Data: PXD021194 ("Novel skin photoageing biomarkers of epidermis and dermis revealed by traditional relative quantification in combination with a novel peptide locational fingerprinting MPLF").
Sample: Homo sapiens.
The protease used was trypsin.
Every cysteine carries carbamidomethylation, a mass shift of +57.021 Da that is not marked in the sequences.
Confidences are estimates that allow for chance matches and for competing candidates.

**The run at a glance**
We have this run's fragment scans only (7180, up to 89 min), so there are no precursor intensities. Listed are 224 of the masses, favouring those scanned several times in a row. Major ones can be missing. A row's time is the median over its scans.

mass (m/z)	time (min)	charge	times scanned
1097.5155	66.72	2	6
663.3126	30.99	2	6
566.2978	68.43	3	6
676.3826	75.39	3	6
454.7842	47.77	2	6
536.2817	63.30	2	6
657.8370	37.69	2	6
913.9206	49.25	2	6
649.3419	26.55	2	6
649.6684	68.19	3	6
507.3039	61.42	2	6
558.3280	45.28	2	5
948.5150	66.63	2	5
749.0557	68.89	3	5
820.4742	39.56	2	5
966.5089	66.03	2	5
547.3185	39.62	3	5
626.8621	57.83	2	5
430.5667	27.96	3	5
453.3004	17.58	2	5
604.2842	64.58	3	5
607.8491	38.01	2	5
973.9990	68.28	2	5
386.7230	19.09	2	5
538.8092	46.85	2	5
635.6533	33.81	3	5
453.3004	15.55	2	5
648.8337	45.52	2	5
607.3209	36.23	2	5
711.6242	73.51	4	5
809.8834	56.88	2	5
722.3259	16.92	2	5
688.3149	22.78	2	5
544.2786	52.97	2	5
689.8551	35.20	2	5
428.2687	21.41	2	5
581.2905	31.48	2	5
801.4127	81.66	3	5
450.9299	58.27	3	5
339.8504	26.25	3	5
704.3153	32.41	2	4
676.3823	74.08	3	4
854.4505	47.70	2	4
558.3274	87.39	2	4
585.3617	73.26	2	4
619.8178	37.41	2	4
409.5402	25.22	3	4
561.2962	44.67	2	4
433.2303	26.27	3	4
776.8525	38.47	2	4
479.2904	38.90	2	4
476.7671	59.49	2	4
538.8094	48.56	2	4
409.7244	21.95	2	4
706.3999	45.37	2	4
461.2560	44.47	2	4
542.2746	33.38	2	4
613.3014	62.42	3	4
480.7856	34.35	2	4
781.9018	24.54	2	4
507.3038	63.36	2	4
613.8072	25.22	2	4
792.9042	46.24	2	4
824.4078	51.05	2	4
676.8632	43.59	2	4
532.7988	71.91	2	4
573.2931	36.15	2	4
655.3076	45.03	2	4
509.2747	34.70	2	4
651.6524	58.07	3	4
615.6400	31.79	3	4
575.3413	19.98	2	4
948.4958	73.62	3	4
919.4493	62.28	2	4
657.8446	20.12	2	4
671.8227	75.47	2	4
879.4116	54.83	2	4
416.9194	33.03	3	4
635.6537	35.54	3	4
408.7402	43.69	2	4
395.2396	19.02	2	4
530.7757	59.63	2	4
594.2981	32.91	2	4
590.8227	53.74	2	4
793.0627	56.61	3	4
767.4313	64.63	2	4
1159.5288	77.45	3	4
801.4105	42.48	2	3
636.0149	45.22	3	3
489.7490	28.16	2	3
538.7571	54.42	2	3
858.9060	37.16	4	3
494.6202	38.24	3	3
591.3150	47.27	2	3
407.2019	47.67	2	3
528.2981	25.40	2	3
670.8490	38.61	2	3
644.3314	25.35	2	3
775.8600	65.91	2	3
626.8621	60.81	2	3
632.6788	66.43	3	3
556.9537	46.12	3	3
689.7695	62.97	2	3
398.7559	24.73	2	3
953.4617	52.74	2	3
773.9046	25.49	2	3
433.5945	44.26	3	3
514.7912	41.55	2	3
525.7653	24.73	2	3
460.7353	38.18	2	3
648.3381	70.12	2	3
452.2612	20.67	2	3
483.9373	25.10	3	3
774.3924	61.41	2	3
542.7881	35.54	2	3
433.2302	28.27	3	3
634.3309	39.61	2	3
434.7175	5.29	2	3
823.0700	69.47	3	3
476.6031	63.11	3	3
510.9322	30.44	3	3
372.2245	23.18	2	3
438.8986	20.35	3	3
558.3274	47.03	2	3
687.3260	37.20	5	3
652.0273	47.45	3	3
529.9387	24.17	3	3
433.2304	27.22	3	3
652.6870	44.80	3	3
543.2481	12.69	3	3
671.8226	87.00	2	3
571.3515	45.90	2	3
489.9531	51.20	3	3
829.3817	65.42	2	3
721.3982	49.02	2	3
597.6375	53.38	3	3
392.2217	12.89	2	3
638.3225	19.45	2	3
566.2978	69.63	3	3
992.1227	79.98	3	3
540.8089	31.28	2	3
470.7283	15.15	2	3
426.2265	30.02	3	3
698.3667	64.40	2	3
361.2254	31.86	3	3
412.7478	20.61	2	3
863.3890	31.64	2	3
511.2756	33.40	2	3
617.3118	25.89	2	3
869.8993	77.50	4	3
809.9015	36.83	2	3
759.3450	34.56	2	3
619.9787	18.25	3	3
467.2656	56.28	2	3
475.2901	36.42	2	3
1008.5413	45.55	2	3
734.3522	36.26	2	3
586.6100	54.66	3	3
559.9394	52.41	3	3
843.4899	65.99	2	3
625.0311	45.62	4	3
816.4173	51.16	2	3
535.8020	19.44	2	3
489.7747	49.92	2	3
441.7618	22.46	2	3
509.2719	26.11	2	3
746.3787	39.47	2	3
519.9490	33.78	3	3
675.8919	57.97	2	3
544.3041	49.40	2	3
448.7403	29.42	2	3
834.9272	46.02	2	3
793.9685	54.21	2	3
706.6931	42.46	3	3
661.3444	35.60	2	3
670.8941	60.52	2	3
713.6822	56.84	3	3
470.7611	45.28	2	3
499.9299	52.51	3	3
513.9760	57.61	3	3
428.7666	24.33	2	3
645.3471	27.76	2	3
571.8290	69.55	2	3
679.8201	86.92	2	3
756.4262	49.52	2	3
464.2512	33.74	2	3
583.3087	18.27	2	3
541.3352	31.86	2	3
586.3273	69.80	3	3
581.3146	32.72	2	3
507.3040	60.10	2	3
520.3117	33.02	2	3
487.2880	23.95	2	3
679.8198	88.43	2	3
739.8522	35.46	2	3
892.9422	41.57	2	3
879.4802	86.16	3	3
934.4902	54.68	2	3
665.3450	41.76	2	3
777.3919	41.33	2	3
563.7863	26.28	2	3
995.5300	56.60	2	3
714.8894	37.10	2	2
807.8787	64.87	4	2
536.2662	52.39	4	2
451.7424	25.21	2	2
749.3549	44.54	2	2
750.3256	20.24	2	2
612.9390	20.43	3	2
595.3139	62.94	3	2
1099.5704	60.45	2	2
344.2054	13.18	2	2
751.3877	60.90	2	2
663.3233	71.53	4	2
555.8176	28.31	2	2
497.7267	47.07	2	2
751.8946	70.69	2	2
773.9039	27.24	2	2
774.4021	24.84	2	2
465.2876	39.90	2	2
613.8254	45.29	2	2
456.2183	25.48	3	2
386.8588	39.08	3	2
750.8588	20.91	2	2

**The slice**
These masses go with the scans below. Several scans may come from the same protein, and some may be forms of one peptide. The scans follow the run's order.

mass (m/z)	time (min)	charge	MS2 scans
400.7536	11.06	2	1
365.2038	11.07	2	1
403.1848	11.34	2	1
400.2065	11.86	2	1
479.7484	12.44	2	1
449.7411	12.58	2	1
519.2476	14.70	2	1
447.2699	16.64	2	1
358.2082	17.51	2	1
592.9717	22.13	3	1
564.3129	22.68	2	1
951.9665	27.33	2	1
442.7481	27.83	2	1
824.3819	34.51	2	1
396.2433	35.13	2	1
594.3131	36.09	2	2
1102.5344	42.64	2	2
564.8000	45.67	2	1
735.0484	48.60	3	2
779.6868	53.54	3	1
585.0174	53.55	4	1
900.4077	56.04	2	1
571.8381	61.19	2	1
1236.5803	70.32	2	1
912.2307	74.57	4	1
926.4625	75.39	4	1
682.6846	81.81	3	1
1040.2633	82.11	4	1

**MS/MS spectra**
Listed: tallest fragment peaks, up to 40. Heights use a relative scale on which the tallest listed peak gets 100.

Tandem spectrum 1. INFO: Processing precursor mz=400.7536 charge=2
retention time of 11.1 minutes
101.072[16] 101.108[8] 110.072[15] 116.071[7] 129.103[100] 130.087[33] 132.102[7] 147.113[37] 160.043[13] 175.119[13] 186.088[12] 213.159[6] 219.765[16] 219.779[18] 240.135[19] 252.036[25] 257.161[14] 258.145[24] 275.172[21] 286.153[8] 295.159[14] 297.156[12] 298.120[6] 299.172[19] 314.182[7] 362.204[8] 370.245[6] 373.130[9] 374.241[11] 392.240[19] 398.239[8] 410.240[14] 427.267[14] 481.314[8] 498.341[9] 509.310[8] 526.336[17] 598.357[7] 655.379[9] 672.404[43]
Ion assignments: 147.113 y1, 275.172 y2, 374.241 y3, 672.404 y6, 314.182 b3, 427.267 b4, 526.336 b5, 129.103 y1-H2O, 130.087 y1-NH3, 257.161 y2-H2O, 258.145 y2-NH3, 598.357 y5-NH3, 655.379 y6-NH3, 297.156 b3-NH3, 410.240 b4-NH3, 509.310 b5-NH3, 101.108 a1, 498.341 a5, 392.240 precursor-NH3++, 186.088 internal GQ, 213.159 internal LV, 299.172 internal GQL, 398.239 internal GQLV, 101.072 imm(Q)
Suggested sequence: KGQLVQK, 99%
From: Laminin subunit alpha-4 (LAMA4, Q16363)

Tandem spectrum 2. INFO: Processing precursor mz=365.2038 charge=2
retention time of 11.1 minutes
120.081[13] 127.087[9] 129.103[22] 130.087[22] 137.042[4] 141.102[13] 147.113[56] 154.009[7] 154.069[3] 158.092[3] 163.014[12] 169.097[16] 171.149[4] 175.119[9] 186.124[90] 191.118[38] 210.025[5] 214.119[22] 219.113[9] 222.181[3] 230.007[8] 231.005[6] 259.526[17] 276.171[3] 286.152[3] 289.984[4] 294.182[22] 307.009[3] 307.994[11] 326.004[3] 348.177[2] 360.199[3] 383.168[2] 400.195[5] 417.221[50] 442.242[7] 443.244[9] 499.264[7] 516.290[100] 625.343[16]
Ion assignments: 175.119 y1, 360.199 y3, 417.221 y4, 516.290 y5, 214.119 b2, 158.092 y1-NH3, 286.152 y2-NH3, 400.195 y4-NH3, 499.264 y5-NH3, 186.124 a2
Suggested sequence: NVVGGQR, 98%
From: 14-3-3 protein sigma (SFN, P31947)

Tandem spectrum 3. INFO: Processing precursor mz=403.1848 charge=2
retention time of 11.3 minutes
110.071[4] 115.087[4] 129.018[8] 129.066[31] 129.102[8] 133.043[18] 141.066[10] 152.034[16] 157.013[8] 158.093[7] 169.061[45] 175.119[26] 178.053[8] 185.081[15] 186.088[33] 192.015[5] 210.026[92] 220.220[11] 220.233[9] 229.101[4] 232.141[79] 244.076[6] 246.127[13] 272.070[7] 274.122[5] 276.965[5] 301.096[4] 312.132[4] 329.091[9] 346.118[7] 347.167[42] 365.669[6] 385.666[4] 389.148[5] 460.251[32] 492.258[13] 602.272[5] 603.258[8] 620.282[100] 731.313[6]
Ion assignments: 175.119 y1, 232.141 y2, 347.167 y3, 460.251 y4, 620.282 y5, 186.088 b2, 346.118 b3, 602.272 y5-H2O, 603.258 y5-NH3, 731.313 y6-NH3, 365.669 y6-H2O++, 169.061 b2-NH3, 329.091 b3-NH3, 158.093 a2, 246.127 internal CL-CO, 274.122 internal CL, 389.148 internal CLD, 133.043 imm(C(cam))
Suggested sequence: GQCLDGR, 99%
From: Tenascin-X (TNXB, P22105)

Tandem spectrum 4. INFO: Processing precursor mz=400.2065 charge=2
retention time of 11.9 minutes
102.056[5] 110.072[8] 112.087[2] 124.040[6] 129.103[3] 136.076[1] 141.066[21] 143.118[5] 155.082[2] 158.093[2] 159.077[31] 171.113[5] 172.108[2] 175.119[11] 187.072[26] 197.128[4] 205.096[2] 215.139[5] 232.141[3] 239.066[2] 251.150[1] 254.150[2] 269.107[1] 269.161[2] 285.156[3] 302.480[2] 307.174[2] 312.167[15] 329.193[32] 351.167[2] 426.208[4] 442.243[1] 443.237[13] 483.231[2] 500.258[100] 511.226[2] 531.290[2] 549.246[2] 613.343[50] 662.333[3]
Ion assignments: 175.119 y1, 232.141 y2, 329.193 y3, 443.237 y4, 500.258 y5, 613.343 y6, 307.174 y6++, 187.072 b2, 158.093 y1-NH3, 312.167 y3-NH3, 426.208 y4-NH3, 483.231 y5-NH3, 159.077 a2, 143.118 internal IG-CO, 155.082 internal PG, 171.113 internal IG, 285.156 internal IGN, 102.056 imm(E), 112.087 imm(R-NH3)
Suggested sequence: GEIGNPGR, 99%
From: Collagen alpha-2(I) chain (COL1A2, P08123)

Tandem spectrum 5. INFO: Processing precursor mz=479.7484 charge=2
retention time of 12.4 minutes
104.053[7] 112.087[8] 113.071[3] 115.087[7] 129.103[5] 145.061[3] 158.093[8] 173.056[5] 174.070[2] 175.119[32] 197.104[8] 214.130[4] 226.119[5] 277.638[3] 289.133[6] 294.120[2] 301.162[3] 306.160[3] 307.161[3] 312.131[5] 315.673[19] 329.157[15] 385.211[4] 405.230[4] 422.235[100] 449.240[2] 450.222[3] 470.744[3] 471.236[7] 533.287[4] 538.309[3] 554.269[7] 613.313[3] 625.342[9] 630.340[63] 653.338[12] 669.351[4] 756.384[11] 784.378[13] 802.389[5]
Ion assignments: 175.119 y1, 306.160 y2, 405.230 y3, 533.287 y4, 630.340 y5, 315.673 y5++, 422.235 y7++, 173.056 b2, 329.157 b3, 554.269 b5, 277.638 b5++, 653.338 b6, 784.378 b7, 158.093 y1-NH3, 289.133 y2-NH3, 613.313 y5-NH3, 307.161 y5-NH3++, 385.211 y6-NH3++, 312.131 b3-NH3, 145.061 a2, 301.162 a3, 625.342 a6, 756.384 a7, 470.744 precursor-H2O++, 471.236 precursor-NH3++, 214.130 internal GR, 226.119 internal PQ, 104.053 imm(M), 112.087 imm(R-NH3)
Suggested sequence: DGRPQVMR, 99%
From: Tenascin-X (TNXB, P22105)

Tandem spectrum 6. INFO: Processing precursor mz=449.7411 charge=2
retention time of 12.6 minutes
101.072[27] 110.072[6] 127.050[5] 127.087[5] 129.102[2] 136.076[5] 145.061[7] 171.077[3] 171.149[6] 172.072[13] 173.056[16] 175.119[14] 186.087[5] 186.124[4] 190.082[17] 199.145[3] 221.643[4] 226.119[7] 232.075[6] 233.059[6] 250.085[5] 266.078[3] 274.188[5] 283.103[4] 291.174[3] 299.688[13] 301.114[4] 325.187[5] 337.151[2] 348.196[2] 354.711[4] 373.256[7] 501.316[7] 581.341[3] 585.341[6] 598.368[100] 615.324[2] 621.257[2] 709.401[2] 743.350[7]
Ion assignments: 175.119 y1, 274.188 y2, 373.256 y3, 501.316 y4, 598.368 y5, 299.688 y5++, 173.056 b2, 301.114 b3, 581.341 y5-NH3, 291.174 y5-NH3++, 709.401 y6-NH3, 283.103 b3-H2O, 145.061 a2, 171.149 internal VV-CO, 186.087 internal GQ, 199.145 internal VV, 226.119 internal QP, 325.187 internal PQV, 101.072 imm(Q)
Suggested sequence: DGQPQVVR, 99%
From: Tenascin-X (TNXB, P22105)

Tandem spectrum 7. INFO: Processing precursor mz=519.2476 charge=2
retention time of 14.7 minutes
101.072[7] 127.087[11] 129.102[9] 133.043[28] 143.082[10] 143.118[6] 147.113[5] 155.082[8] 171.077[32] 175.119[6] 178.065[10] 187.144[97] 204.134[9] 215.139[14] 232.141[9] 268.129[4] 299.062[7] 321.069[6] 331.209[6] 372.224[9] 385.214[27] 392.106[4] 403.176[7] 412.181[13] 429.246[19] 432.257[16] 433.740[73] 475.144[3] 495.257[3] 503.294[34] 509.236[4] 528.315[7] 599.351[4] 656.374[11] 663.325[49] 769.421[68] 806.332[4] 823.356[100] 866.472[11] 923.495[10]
Ion assignments: 175.119 y1, 232.141 y2, 331.209 y3, 432.257 y4, 503.294 y5, 663.325 y6, 823.356 y7, 412.181 y7++, 215.139 b2, 806.332 y7-NH3, 403.176 y7-H2O++, 187.144 a2, 321.069 internal CC, 392.106 internal CCA, 133.043 imm(C(cam))
Suggested sequence: TLCCATVGR, 99%
From: Fibrillin-1 (FBN1, P35555)

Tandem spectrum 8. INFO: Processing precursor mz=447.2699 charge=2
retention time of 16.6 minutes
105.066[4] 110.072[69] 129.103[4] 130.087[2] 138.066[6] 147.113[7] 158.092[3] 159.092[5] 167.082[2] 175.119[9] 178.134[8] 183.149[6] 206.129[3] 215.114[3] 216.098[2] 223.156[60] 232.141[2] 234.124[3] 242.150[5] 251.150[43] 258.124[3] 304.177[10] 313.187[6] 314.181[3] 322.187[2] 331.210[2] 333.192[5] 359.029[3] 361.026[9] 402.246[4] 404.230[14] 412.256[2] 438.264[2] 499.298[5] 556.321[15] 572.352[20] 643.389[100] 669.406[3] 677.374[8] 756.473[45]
Ion assignments: 175.119 y1, 232.141 y2, 331.210 y3, 402.246 y4, 572.352 y6, 643.389 y7, 756.473 y8, 251.150 b2, 322.187 b3, 158.092 y1-NH3, 215.114 y2-NH3, 314.181 y3-NH3, 304.177 b3-H2O, 223.156 a2, 438.264 precursor-H2O++, 242.150 internal LAG, 313.187 internal AGLA, 110.072 imm(H)
Suggested sequence: HLAGLAVGR, 99%
From: EMILIN-1 (EMILIN1, Q9Y6C2)

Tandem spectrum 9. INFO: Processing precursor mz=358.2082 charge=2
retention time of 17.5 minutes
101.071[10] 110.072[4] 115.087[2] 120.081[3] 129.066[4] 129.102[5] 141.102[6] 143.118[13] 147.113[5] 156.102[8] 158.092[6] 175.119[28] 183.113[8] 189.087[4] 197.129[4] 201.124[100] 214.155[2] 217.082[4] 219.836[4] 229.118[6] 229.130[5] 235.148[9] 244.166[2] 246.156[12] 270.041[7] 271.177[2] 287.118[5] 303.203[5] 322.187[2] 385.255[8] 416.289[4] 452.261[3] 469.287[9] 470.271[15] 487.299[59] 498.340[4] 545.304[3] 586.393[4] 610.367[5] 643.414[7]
Ion assignments: 175.119 y1, 487.299 y5, 229.118 b2, 158.092 y1-NH3, 470.271 y5-NH3, 201.124 a2
Suggested sequence: DIAAAVR, 60%

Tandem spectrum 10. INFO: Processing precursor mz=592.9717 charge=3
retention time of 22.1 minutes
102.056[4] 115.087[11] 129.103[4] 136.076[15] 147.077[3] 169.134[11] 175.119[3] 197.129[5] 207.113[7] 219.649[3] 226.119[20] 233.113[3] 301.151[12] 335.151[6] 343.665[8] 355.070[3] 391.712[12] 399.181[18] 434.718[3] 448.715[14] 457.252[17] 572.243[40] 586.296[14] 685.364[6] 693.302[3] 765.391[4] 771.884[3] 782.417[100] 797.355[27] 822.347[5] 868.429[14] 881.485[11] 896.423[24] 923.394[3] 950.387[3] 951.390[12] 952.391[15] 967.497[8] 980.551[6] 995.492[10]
Ion assignments: 175.119 y1, 457.252 y4, 586.296 y5, 685.364 y6, 782.417 y7, 391.712 y7++, 881.485 y8, 980.551 y9, 572.243 b5, 335.151 b6++, 797.355 b7, 399.181 b7++, 896.423 b8, 448.715 b8++, 995.492 b9, 765.391 y7-NH3, 868.429 a8, 967.497 a9, 169.134 internal VP-CO, 197.129 internal VP, 226.119 internal QP, 102.056 imm(E)
Suggested sequence: DRDGQPQVVPVEGPQR, 99%
From: Tenascin-X (TNXB, P22105)

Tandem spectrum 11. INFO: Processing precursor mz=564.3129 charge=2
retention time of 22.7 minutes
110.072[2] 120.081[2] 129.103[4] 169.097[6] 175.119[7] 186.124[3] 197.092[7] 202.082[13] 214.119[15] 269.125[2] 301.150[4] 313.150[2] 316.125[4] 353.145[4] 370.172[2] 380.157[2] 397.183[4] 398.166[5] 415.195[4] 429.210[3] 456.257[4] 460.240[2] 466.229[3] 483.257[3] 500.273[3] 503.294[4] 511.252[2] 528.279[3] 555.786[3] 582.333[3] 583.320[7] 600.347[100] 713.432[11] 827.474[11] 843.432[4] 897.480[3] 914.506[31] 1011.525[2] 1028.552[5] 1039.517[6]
Ion assignments: 175.119 y1, 600.347 y5, 713.432 y6, 827.474 y8, 202.082 b2, 301.150 b3, 415.195 b5, 528.279 b6, 582.333 y5-H2O, 583.320 y5-NH3, 397.183 b5-H2O, 398.166 b5-NH3, 511.252 b6-NH3, 186.124 internal NV-CO, 214.119 internal NV, 313.150 internal SPQ
Suggested sequence: SNVGGLLSPQR, 99%
From: Protein phosphatase EYA3 (EYA3, Q99504)

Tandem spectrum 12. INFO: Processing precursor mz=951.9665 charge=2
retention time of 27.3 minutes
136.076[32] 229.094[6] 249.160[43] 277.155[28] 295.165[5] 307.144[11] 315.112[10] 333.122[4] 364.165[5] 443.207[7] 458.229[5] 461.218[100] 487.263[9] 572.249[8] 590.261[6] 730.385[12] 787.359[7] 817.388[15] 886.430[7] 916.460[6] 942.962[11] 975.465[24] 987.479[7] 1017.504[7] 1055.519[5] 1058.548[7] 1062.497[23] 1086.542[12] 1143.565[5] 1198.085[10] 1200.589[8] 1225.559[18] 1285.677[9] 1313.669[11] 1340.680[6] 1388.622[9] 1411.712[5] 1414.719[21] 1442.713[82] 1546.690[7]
Ion assignments: 307.144 y2, 364.165 y3, 461.218 y4, 590.261 y5, 817.388 y8, 916.460 y9, 1017.504 y10, 787.359 b7, 886.430 b8, 987.479 b9, 1086.542 b10, 1143.565 b11, 1200.589 b12, 1313.669 b13, 1442.713 b14, 443.207 y4-H2O, 572.249 y5-H2O, 1058.548 a10, 1285.677 a13, 1414.719 a14, 942.962 precursor-H2O++, 315.112 internal PGC
Suggested sequence: VRGEESEVTVGGLEPGCK, 99%
From: Tenascin-X (TNXB, P22105)
Apparently also in the isolation window: NNEGTYYSPNYNPQSR [z=2] - 229.094 b2, 487.263 y4, 975.465 y8, 1062.497 y9, 1225.559 y10, 1388.622 y11, 1546.690 y13

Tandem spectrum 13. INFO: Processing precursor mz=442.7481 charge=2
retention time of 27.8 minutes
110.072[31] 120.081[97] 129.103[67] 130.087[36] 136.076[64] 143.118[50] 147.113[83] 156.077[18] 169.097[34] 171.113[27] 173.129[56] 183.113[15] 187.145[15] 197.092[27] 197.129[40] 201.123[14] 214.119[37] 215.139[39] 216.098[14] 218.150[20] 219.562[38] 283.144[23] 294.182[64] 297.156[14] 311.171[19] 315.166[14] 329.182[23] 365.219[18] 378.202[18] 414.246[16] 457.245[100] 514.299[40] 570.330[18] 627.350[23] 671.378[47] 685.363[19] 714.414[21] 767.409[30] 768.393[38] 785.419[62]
Ion assignments: 147.113 y1, 294.182 y2, 457.245 y3, 570.330 y4, 627.350 y5, 315.166 b3, 129.103 y1-H2O, 130.087 y1-NH3, 297.156 b3-H2O, 120.081 imm(F), 136.076 imm(Y)
Suggested sequence: EKGIYFK, 99%
From: ATP-dependent translocase ABCB1 (ABCB1, P08183)

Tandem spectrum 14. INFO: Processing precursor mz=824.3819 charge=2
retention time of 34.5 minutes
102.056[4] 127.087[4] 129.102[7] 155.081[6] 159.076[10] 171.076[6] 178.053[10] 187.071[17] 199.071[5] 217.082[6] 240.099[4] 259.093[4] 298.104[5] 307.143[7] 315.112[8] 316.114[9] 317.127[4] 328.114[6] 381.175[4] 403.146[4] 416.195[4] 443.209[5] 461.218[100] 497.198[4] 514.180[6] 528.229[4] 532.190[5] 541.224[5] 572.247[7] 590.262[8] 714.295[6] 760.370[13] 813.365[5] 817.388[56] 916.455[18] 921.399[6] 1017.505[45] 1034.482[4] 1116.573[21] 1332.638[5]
Relative to scan 12, this peptide measures about 255.17 Da lighter. Shared peaks include that scan's y2, y4, y5, y8, y9 and y10. Moved by the same mass: that scan's b7 to 532.190 (b5 here).
Ion assignments: 307.143 y2, 461.218 y4, 590.262 y5, 760.370 y7, 817.388 y8, 916.455 y9, 1017.505 y10, 1116.573 y11, 1332.638 y13, 187.071 b2, 316.114 b3, 403.146 b4, 532.190 b5, 129.102 y1-H2O, 443.209 y4-H2O, 572.247 y5-H2O, 298.104 b3-H2O, 514.180 b5-H2O, 714.295 b7-H2O, 813.365 b8-H2O, 159.076 a2, 127.087 internal PG-CO, 155.081 internal PG, 199.071 internal ES-H2O, 217.082 internal ES, 259.093 internal EE, 315.112 internal PGC, 102.056 imm(E)
Suggested sequence: GEESEVTVGGLEPGCK, 99%
From: Tenascin-X (TNXB, P22105)

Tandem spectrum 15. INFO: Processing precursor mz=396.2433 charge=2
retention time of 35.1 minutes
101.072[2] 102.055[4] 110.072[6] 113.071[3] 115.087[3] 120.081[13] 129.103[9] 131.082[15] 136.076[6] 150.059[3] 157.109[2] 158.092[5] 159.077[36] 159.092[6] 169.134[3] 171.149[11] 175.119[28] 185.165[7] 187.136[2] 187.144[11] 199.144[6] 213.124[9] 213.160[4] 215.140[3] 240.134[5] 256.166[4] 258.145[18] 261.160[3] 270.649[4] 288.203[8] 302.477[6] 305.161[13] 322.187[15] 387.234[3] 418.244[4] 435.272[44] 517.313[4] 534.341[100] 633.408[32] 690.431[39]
Ion assignments: 175.119 y1, 534.341 y4, 633.408 y5, 159.077 b2, 258.145 b3, 157.109 y1-H2O, 158.092 y1-NH3, 517.313 y4-NH3, 240.134 b3-H2O, 131.082 a2, 387.234 precursor-H2O++, 185.165 internal LV-CO, 213.160 internal LV, 261.160 internal FL, 120.081 imm(F)
Suggested sequence: ASVFLVR, 80%
From: Centrosomal protein of 104 kDa (CEP104, O60308), if the peptide is right

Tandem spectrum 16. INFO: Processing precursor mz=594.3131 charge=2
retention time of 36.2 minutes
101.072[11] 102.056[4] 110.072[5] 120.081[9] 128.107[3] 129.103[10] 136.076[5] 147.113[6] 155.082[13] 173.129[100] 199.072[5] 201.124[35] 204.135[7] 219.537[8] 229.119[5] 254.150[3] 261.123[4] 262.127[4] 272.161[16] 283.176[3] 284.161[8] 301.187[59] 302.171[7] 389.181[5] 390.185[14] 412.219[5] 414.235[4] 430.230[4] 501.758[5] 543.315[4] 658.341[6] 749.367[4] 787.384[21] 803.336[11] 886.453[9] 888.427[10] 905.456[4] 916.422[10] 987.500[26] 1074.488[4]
Ion assignments: 147.113 y1, 204.135 y2, 301.187 y3, 430.230 y4, 543.315 y5, 272.161 y5++, 658.341 y6, 787.384 y7, 886.453 y8, 987.500 y9, 201.124 b2, 302.171 b3, 129.103 y1-H2O, 283.176 y3-H2O, 412.219 y4-H2O, 284.161 b3-H2O, 173.129 a2, 155.082 internal PG, 229.119 internal VE, 102.056 imm(E)
Suggested sequence: TVTVEDLEPGK, 99%
From: Tenascin-X (TNXB, P22105)

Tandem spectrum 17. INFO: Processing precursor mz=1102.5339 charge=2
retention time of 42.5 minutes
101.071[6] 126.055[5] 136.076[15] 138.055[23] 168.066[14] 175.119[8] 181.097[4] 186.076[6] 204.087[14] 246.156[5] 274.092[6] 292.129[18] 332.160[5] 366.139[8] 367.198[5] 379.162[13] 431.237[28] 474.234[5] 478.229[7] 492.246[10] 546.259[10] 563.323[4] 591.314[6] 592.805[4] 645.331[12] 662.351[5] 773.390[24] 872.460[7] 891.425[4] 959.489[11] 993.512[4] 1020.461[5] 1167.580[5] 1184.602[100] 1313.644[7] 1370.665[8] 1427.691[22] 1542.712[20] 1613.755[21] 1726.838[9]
Ion assignments: 175.119 y1, 246.156 y2, 431.237 y4, 546.259 y5, 645.331 y6, 773.390 y7, 872.460 y8, 959.489 y9, 1184.602 y11, 592.805 y11++, 1313.644 y12, 1370.665 y13, 1427.691 y14, 1542.712 y15, 1613.755 y16, 1726.838 y17, 478.229 b4, 591.314 b5, 662.351 b6, 891.425 b9, 1020.461 b10, 1167.580 y11-NH3, 332.160 b3-H2O, 563.323 a5, 292.129 internal YQ, 379.162 internal SYQ, 492.246 internal SYQL, 101.071 imm(Q), 136.076 imm(Y)
Suggested sequence: VSYQLADGGEPQSVQVDGQAR, 99%
From: Tenascin-X (TNXB, P22105)

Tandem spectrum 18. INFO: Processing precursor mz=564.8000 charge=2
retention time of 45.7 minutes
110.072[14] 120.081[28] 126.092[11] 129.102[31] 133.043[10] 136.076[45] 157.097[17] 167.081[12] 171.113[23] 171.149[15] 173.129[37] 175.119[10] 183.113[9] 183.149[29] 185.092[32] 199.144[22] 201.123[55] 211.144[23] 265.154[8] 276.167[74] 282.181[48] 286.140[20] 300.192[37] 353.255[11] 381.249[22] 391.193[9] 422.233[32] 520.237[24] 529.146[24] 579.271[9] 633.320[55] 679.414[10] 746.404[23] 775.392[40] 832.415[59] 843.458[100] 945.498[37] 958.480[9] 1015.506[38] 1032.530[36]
Ion assignments: 175.119 y1, 276.167 y2, 391.193 y3, 520.237 y4, 633.320 y5, 746.404 y6, 843.458 y7, 422.233 y7++, 958.480 y8, 1015.506 y9, 171.113 b2, 286.140 b3
Suggested sequence: IGDPLLEDTR, 99%
From: 4-trimethylaminobutyraldehyde dehydrogenase (ALDH9A1, P49189)

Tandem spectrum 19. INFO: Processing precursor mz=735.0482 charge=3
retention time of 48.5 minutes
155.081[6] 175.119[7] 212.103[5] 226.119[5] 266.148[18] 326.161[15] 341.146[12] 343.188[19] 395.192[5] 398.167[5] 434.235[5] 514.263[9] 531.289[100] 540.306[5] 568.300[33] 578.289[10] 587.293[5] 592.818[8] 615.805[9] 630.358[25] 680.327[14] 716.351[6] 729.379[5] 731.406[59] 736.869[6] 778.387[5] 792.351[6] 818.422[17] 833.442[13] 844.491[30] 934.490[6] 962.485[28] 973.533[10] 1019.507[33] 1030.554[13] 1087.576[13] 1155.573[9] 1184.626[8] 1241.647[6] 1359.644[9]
Ion assignments: 175.119 y1, 531.289 y5, 266.148 y5++, 615.805 b10++, 514.263 y5-NH3, 729.379 precursor-NH3+++
Suggested sequence: IPRDVYEDELVPVFEAVGR, 60%
From: RNA-binding protein 47 (RBM47, A0AV96), if the peptide is right

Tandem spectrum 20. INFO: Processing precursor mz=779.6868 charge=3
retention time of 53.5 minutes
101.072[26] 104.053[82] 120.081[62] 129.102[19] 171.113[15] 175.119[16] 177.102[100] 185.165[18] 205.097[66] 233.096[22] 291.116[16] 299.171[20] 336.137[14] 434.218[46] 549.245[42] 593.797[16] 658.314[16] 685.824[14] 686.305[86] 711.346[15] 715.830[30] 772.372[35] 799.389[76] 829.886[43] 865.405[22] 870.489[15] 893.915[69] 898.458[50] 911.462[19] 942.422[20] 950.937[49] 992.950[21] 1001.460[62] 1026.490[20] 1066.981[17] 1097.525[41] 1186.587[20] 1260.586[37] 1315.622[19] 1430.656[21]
Ion assignments: 175.119 y1, 434.218 y3, 549.245 y4, 686.305 y5, 799.389 y6, 898.458 y7, 1186.587 y9, 593.797 y9++, 1315.622 y10, 658.314 y10++, 1430.656 y11, 715.830 y11++, 772.372 y12++, 829.886 y13++, 865.405 y14++, 893.915 y15++, 950.937 y16++, 1001.460 y17++, 1066.981 y18++, 205.097 b2, 336.137 b3, 942.422 y16-NH3++, 992.950 b18-H2O++, 177.102 a2, 233.096 internal MT, 104.053 imm(M), 120.081 imm(F)
Suggested sequence: GFMTNGADIDECKVIHDVCR, 99%
From: Fibrillin-1 (FBN1, P35555)

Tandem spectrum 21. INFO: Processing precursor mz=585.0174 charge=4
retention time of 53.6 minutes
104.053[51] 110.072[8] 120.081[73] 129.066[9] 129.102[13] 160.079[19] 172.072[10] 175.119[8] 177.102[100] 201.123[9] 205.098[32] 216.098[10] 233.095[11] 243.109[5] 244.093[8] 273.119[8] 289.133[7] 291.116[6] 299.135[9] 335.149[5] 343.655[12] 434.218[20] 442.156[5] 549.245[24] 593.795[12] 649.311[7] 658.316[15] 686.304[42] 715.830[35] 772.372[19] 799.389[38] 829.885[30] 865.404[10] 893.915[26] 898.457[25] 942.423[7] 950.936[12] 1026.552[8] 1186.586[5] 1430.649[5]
Same neutral mass as scan 20, in a different charge state and at about the same time. Recurring here: scan 20's y10++, y11, y11++, y12++, y13++, y14++, y15++ and y16++.
Ion assignments: 175.119 y1, 335.149 y2, 434.218 y3, 549.245 y4, 686.304 y5, 343.655 y5++, 799.389 y6, 898.457 y7, 1026.552 y8, 1186.586 y9, 593.795 y9++, 658.316 y10++, 1430.649 y11, 715.830 y11++, 772.372 y12++, 829.885 y13++, 865.404 y14++, 893.915 y15++, 950.936 y16++, 205.098 b2, 649.311 y10-H2O++, 942.423 y16-NH3++, 177.102 a2, 129.066 internal GA, 172.072 internal NG, 216.098 internal TN, 233.095 internal MT, 243.109 internal NGA, 244.093 internal GAD, 273.119 internal TNG, 289.133 internal CK, 104.053 imm(M), 110.072 imm(H), 120.081 imm(F)
Suggested sequence: GFMTNGADIDECKVIHDVCR, 99%
From: Fibrillin-1 (FBN1, P35555)

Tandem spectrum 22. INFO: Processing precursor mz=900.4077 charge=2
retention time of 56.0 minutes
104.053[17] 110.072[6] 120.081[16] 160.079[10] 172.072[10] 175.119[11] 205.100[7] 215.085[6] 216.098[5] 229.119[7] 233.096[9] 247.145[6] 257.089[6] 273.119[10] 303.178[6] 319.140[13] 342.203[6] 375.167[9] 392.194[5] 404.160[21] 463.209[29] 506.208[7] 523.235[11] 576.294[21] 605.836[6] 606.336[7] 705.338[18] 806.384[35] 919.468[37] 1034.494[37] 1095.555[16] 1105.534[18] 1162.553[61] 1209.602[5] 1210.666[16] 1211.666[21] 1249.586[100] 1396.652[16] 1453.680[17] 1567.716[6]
Ion assignments: 175.119 y1, 303.178 y2, 463.209 y3, 576.294 y4, 705.338 y5, 806.384 y6, 919.468 y7, 1034.494 y8, 1105.534 y9, 1162.553 y10, 1249.586 y11, 1396.652 y12, 1453.680 y13, 1567.716 y14, 233.096 b2, 404.160 b4, 215.085 b2-H2O, 205.100 a2, 319.140 a3, 172.072 internal NG, 216.098 internal TN, 229.119 internal DL, 273.119 internal TNG, 104.053 imm(M), 120.081 imm(F)
Suggested sequence: MTNGFSGADLTEICQR, 99%
From: Transitional endoplasmic reticulum ATPase (VCP, P55072)

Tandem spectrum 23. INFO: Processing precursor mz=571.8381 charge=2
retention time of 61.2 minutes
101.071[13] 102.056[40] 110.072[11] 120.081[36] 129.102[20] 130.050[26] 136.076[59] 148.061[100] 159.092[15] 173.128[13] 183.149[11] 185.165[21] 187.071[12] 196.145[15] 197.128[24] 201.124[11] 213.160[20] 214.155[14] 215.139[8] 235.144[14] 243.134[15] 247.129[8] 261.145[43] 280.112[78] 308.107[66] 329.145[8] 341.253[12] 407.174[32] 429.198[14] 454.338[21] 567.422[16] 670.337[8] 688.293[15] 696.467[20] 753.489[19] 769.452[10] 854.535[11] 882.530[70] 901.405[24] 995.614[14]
Ion assignments: 148.061 y1, 261.145 y2, 341.253 b3, 454.338 b4, 567.422 b5, 696.467 b6, 753.489 b7, 882.530 b8, 995.614 b9, 130.050 y1-H2O, 243.134 y2-H2O, 429.198 y4-H2O, 854.535 a8, 102.056 imm(E)
Suggested sequence: KLVILEGELE, 99%
From: Tropomyosin beta chain (TPM2, P07951) (or a close relative)

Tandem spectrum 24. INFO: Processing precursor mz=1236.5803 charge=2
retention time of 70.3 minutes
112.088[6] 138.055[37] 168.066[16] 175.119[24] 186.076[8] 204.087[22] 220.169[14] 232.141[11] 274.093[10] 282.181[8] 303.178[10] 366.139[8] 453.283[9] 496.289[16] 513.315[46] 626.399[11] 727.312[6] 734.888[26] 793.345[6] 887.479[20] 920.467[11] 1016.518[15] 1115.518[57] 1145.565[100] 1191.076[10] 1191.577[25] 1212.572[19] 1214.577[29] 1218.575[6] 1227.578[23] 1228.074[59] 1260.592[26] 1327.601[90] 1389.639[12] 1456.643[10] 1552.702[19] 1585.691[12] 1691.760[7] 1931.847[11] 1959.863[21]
Ion assignments: 175.119 y1, 232.141 y2, 303.178 y3, 513.315 y5, 626.399 y6, 887.479 y8, 1016.518 y9, 1145.565 y10, 1260.592 y11, 1389.639 y12, 1552.702 y13, 1115.518 y18++, 920.467 b7, 1212.572 b9, 1327.601 b10, 1456.643 b11, 1585.691 b12, 793.345 b12++, 1959.863 b15, 496.289 y5-NH3, 1691.760 y14-NH3, 1931.847 a15, 1227.578 precursor-H2O++, 1228.074 precursor-NH3++, 282.181 internal PIA, 112.088 imm(R-NH3)
Suggested sequence: LETCFLRYEDEECTLPIAGR, 99%
From: Fibrillin-1 (FBN1, P35555)

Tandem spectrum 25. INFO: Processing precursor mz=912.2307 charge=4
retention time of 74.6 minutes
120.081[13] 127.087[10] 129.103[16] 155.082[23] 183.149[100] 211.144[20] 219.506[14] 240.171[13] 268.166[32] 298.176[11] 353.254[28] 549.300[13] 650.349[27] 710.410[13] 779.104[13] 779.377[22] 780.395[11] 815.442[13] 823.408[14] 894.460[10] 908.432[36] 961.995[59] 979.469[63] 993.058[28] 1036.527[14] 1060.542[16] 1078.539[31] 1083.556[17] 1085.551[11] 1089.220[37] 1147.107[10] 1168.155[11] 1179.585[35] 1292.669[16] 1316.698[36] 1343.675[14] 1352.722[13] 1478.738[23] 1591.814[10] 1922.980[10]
Ion assignments: 549.300 y5, 650.349 y6, 908.432 y8, 979.469 y9, 1078.539 y10, 1179.585 y11, 1292.669 y12, 1478.738 y14, 1591.814 y15, 1922.980 y18, 961.995 y18++, 1147.107 y21++, 1316.698 y24++, 1036.527 y29+++, 1089.220 y31+++, 268.166 b3, 240.171 a3, 127.087 internal GP-CO, 155.082 internal GP, 183.149 internal PI-CO, 211.144 internal PI, 298.176 internal PIS, 710.410 internal PLEKEL
Suggested sequence: LGPISADSTTAPLEKELPPHLGELTVAEETSSSLR, 90%
From: Tenascin-X (TNXB, P22105)

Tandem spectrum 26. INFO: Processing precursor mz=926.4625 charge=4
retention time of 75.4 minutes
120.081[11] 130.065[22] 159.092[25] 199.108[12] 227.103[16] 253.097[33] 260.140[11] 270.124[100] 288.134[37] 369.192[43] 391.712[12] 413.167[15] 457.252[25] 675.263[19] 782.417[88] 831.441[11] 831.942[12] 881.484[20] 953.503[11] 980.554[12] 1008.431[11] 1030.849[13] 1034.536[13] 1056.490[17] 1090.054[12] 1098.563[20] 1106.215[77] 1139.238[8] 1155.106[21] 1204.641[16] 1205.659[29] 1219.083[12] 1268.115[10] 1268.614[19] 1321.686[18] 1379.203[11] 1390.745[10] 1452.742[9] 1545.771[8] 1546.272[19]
Compared with scan 10, this peptide measures about 1925.93 Da heavier. Shared peaks include scan 10's y4, y7, y7++, y8 and y9.
Ion assignments: 457.252 y4, 782.417 y7, 391.712 y7++, 881.484 y8, 980.554 y9, 1205.659 y11, 1390.745 y13, 831.441 y15++, 1034.536 y18++, 1098.563 y19++, 1155.106 y20++, 1204.641 y21++, 1321.686 y23++, 1379.203 y24++, 1452.742 y25++, 1545.771 y27++, 1030.849 y27+++, 1106.215 y29+++, 1139.238 y30+++, 288.134 b2, 1090.054 y19-NH3++, 270.124 b2-H2O, 369.192 b3-H2O, 260.140 a2, 199.108 internal PE-CO, 227.103 internal PE, 413.167 internal PEGE, 675.263 internal PEGEFD, 120.081 imm(F), 159.092 imm(W), 831.942 y15++ M+1, 1546.272 y27++ M+1
Suggested sequence: WTVPEGEFDSFVIQYKDRDGQPQVVPVEGPQR, 99%
From: Tenascin-X (TNXB, P22105)

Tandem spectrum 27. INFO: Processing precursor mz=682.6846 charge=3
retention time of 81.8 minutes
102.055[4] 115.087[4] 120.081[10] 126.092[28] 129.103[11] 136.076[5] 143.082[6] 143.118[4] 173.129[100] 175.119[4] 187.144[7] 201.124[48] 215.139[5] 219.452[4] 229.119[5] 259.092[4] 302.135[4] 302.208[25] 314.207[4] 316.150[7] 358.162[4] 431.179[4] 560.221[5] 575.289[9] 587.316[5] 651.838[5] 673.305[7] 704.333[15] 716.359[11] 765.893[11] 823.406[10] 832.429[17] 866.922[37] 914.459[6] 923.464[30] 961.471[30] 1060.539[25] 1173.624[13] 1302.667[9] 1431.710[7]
Ion assignments: 175.119 y1, 575.289 y5, 704.333 y6, 832.429 y7, 961.471 y8, 1060.539 y9, 1173.624 y10, 587.316 y10++, 1302.667 y11, 651.838 y11++, 1431.710 y12, 716.359 y12++, 765.893 y13++, 823.406 y14++, 866.922 y15++, 923.464 y16++, 201.124 b2, 314.207 b3, 914.459 y16-H2O++, 173.129 a2, 229.119 internal VE, 259.092 internal EE, 302.135 internal SDV, 316.150 internal LSD, 358.162 internal VEE, 431.179 internal SDVE, 102.055 imm(E)
Suggested sequence: SLLSDVEELVEKENQASR, 99%
From: Laminin subunit alpha-4 (LAMA4, Q16363)

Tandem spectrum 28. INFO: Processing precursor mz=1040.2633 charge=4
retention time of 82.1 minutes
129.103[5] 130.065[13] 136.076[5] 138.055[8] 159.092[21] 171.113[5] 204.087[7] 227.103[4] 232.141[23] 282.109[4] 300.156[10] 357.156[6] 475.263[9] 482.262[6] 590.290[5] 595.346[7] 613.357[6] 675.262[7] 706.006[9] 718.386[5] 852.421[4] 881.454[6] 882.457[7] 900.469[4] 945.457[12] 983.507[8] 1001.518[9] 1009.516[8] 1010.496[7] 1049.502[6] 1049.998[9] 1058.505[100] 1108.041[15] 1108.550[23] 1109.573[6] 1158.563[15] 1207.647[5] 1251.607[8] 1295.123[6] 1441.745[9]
Ion assignments: 232.141 y2, 475.263 y4, 159.092 y4+++, 590.290 y5, 718.386 y6, 881.454 y7, 1009.516 y8, 1207.647 y10, 1441.745 y12, 852.421 y14++, 945.457 y16++, 1058.505 y18++, 706.006 y18+++, 1108.041 y19++, 1158.563 y20++, 1251.607 y21++, 1295.123 y22++, 171.113 b2, 300.156 b3, 613.357 b6, 900.469 b9, 1001.518 b10, 1049.502 y18-H2O++, 1049.998 y18-NH3++, 595.346 b6-H2O, 882.457 b9-H2O, 983.507 b10-H2O, 227.103 internal PE, 675.262 internal PEGEFD, 136.076 imm(Y), 1108.550 y19++ M+1
Suggested sequence: LGELTVTDATPDSVGLSWTVPEGEFDSFVVQYKDKDGR, 99%
From: Tenascin-X (TNXB, P22105)

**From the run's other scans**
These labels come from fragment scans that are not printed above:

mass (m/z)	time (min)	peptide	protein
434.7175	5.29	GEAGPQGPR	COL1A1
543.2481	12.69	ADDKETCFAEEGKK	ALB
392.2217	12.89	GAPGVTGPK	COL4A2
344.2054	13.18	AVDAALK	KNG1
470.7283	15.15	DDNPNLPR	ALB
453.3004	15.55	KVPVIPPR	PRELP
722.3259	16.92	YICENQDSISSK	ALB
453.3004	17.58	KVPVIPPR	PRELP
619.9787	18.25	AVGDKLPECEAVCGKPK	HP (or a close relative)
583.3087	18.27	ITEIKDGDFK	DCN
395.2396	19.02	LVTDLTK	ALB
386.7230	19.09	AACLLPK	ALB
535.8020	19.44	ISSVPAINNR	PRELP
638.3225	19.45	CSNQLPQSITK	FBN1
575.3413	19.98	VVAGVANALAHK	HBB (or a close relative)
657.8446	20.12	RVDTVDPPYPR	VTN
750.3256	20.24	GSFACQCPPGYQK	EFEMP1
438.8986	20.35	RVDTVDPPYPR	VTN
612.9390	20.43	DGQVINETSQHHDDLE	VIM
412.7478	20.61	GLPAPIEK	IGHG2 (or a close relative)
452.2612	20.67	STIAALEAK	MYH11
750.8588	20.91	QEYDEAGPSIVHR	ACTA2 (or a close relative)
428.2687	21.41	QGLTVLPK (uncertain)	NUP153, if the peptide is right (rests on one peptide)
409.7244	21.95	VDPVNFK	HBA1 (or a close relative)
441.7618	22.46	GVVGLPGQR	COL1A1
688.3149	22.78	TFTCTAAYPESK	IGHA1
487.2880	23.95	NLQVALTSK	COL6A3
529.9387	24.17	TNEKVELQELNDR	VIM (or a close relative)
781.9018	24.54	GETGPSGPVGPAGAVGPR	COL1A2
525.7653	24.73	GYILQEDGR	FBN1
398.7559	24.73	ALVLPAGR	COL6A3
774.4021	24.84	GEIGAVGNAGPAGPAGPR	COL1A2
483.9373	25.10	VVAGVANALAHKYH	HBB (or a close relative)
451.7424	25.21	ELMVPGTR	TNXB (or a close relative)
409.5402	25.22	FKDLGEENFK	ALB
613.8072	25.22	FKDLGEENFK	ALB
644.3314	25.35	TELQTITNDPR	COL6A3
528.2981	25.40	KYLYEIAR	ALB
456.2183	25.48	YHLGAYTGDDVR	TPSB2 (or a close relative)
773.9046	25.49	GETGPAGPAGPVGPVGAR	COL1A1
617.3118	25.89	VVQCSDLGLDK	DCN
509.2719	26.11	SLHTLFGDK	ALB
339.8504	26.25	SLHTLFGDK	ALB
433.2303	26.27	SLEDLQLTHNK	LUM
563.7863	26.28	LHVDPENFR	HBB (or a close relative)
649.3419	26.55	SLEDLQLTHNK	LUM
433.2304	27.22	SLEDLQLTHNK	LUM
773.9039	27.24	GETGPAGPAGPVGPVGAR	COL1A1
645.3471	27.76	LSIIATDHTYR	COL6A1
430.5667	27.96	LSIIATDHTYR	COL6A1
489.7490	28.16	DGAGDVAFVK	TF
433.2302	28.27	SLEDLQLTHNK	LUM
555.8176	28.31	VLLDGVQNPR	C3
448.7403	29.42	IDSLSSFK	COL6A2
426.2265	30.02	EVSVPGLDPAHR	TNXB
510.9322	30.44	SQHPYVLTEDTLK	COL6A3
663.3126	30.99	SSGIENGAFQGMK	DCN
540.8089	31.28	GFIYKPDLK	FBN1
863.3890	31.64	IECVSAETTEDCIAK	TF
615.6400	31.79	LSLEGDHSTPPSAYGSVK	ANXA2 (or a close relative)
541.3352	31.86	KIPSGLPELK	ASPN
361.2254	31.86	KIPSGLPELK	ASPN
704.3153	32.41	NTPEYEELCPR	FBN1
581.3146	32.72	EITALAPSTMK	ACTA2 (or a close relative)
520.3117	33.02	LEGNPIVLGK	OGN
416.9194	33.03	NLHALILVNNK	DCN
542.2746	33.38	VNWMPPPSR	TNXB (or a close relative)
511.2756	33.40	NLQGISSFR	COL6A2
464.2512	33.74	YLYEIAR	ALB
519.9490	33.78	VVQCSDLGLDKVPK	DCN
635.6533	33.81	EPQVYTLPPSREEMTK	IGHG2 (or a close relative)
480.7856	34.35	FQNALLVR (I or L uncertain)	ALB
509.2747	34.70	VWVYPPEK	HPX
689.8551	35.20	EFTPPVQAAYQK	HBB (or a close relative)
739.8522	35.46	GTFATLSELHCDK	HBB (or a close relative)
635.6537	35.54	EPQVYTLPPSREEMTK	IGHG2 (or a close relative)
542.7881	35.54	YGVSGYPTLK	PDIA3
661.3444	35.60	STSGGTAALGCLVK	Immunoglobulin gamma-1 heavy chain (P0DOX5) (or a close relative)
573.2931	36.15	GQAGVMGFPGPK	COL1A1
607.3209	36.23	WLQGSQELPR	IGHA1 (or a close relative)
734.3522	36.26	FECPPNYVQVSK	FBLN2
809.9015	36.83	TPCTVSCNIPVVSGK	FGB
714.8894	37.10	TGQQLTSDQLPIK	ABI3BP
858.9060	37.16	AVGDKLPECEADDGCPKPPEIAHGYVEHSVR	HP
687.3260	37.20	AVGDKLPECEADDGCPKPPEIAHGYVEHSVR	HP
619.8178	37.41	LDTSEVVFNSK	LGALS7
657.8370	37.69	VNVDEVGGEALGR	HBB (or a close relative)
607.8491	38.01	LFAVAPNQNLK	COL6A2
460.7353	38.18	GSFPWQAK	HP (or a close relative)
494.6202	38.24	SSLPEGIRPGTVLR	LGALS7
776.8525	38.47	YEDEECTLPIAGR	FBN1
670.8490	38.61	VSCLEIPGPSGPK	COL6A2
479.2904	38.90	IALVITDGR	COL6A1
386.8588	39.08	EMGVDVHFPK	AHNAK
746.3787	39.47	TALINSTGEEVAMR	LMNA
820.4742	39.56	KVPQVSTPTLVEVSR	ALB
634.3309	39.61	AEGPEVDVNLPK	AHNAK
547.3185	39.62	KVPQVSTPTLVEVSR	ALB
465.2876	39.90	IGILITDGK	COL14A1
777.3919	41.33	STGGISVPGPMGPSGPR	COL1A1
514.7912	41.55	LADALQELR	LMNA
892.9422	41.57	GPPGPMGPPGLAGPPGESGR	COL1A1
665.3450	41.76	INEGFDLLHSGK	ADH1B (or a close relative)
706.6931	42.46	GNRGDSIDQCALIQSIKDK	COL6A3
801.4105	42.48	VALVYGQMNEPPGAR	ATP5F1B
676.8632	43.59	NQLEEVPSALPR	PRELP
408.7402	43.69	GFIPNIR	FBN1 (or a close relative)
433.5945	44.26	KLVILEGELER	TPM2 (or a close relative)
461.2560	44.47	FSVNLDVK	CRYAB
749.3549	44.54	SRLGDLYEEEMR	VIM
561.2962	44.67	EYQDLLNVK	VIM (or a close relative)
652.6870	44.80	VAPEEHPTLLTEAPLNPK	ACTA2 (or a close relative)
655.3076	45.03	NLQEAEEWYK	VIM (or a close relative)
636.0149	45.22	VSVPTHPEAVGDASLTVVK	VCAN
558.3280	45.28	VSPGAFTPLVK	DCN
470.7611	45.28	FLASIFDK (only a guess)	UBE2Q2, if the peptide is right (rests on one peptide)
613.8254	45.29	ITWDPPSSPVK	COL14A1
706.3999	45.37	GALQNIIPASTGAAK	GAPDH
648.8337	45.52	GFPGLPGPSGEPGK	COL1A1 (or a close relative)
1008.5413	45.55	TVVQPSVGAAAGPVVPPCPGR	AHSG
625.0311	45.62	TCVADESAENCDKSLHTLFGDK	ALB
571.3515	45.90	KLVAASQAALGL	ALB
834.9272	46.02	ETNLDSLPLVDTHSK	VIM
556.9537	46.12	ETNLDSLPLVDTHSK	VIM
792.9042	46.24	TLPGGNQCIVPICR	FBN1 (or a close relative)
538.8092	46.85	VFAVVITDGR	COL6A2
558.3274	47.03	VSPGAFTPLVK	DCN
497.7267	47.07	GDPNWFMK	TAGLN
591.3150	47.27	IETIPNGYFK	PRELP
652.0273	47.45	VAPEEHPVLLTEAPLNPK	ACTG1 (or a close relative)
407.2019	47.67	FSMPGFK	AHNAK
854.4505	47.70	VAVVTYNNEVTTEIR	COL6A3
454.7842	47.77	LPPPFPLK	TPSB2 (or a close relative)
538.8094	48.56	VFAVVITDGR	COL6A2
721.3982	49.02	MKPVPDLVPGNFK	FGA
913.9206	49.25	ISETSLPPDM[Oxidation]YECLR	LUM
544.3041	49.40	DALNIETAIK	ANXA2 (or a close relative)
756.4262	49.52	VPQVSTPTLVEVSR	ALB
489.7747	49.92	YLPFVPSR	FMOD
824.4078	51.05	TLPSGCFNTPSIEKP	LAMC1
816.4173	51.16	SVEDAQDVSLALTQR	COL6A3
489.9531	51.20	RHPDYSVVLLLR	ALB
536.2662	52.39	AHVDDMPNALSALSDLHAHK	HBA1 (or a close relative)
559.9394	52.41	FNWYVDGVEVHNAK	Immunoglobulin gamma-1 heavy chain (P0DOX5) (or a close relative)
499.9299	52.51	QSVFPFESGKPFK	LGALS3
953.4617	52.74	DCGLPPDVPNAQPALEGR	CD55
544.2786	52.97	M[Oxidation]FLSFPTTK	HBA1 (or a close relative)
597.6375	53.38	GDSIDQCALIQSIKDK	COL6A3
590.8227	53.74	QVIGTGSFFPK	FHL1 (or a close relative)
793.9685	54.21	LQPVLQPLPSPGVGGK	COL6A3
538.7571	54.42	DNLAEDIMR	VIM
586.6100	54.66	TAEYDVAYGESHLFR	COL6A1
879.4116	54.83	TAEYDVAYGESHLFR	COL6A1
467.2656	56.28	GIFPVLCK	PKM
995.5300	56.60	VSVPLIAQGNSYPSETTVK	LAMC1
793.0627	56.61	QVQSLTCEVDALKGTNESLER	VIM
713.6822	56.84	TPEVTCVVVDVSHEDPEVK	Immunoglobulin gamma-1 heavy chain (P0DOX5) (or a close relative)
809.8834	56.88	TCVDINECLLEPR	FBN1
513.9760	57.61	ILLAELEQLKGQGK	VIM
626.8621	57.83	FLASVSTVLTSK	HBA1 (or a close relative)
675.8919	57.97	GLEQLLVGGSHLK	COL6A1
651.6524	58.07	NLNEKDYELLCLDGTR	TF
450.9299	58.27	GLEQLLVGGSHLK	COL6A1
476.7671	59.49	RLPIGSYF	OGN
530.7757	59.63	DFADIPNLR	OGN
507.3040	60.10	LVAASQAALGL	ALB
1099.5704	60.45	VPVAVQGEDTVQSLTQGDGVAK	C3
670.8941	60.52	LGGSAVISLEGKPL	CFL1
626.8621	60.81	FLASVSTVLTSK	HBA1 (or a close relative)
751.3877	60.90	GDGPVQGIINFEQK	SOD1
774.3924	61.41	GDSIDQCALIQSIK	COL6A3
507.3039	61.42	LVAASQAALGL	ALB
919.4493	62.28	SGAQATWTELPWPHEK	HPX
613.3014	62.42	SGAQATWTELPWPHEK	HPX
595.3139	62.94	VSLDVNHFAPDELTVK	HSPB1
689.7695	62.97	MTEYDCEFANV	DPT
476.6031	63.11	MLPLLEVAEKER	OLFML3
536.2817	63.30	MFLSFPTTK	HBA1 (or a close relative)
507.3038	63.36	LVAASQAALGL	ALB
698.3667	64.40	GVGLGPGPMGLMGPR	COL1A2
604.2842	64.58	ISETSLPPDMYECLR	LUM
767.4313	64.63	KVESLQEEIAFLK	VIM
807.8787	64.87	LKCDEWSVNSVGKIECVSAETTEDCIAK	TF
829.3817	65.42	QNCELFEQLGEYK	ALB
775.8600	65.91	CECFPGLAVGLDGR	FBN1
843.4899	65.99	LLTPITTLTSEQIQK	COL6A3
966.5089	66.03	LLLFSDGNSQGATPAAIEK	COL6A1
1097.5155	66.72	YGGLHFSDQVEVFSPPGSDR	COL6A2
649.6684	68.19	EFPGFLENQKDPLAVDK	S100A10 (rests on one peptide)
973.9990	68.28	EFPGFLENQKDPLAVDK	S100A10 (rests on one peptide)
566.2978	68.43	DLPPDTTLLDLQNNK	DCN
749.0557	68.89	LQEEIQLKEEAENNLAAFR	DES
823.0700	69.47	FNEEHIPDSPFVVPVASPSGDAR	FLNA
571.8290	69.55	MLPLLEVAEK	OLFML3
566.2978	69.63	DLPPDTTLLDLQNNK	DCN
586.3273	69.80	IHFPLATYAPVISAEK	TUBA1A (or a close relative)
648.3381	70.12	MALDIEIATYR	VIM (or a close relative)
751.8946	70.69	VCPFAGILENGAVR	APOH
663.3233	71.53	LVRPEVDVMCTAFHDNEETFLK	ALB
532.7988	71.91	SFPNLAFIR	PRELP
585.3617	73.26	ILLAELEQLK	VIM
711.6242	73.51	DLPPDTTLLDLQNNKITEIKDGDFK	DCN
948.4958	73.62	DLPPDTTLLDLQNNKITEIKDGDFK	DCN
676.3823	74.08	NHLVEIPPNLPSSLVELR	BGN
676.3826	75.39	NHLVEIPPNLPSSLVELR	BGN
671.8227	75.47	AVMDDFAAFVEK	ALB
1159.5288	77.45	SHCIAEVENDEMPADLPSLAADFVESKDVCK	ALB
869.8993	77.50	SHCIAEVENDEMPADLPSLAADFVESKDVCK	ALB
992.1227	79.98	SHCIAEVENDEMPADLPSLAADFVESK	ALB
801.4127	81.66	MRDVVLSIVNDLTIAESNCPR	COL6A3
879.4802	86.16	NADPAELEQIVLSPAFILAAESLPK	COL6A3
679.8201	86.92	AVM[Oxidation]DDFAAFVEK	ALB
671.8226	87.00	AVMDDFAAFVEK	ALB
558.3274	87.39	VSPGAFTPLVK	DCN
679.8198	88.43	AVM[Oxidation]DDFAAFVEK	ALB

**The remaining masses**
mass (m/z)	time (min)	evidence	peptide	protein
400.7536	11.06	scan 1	KGQLVQK	LAMA4
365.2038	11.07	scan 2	NVVGGQR	SFN
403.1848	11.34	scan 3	GQCLDGR	TNXB
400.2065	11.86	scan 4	GEIGNPGR	COL1A2
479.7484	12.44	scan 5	DGRPQVMR	TNXB
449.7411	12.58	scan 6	DGQPQVVR	TNXB
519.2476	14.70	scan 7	TLCCATVGR	FBN1
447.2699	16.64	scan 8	HLAGLAVGR	EMILIN1
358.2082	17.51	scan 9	DIAAAVR (uncertain)	-
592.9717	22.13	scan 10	DRDGQPQVVPVEGPQR	TNXB
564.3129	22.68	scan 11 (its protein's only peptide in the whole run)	SNVGGLLSPQR	EYA3 (rests on one peptide)
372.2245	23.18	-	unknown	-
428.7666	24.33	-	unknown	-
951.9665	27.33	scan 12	VRGEESEVTVGGLEPGCK	TNXB
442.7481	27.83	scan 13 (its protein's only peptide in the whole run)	EKGIYFK	ABCB1 (rests on one peptide)
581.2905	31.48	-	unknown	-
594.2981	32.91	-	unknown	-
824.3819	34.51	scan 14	GEESEVTVGGLEPGCK	TNXB
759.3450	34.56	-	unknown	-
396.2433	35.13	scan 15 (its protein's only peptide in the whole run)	ASVFLVR (uncertain)	CEP104, if the peptide is right (rests on one peptide)
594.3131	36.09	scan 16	TVTVEDLEPGK	TNXB
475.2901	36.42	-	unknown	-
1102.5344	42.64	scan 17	VSYQLADGGEPQSVQVDGQAR	TNXB
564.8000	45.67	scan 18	IGDPLLEDTR	ALDH9A1
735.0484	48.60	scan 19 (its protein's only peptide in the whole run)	IPRDVYEDELVPVFEAVGR (uncertain)	RBM47, if the peptide is right (rests on one peptide)
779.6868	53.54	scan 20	GFMTNGADIDECKVIHDVCR	FBN1
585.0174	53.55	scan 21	GFMTNGADIDECKVIHDVCR	FBN1
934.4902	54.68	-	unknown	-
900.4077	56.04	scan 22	MTNGFSGADLTEICQR	VCP
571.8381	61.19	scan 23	KLVILEGELE	TPM2 (or a close relative)
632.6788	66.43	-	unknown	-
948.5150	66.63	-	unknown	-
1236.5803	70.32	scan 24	LETCFLRYEDEECTLPIAGR	FBN1
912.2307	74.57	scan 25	LGPISADSTTAPLEKELPPHLGELTVAEETSSSLR	TNXB
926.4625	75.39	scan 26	WTVPEGEFDSFVIQYKDRDGQPQVVPVEGPQR	TNXB
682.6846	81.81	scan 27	SLLSDVEELVEKENQASR	LAMA4
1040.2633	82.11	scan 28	LGELTVTDATPDSVGLSWTVPEGEFDSFVVQYKDKDGR	TNXB

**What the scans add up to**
- Scans 1 and 27: 2 peptides of Laminin subunit alpha-4 (LAMA4, Q16363). These scans cover residues 348-372 of its 1823 residues.
- Scans 3, 5, 6, 10, 12, 14, 16, 17, 25, 26 and 28: 11 peptides of Tenascin-X (TNXB, P22105). These scans cover residues 567-573, 1082-1113, 2774-2781, 2998-3015, 3204-3211, 3358-3395, 3432-3466, 3501-3511 and 3788-3808 of its 4244 residues.
- Scans 7, 20, 21 and 24: 3 peptides of Fibrillin-1 (FBN1, P35555). These scans cover residues 207-215, 955-974 and 2395-2414 of its 2871 residues.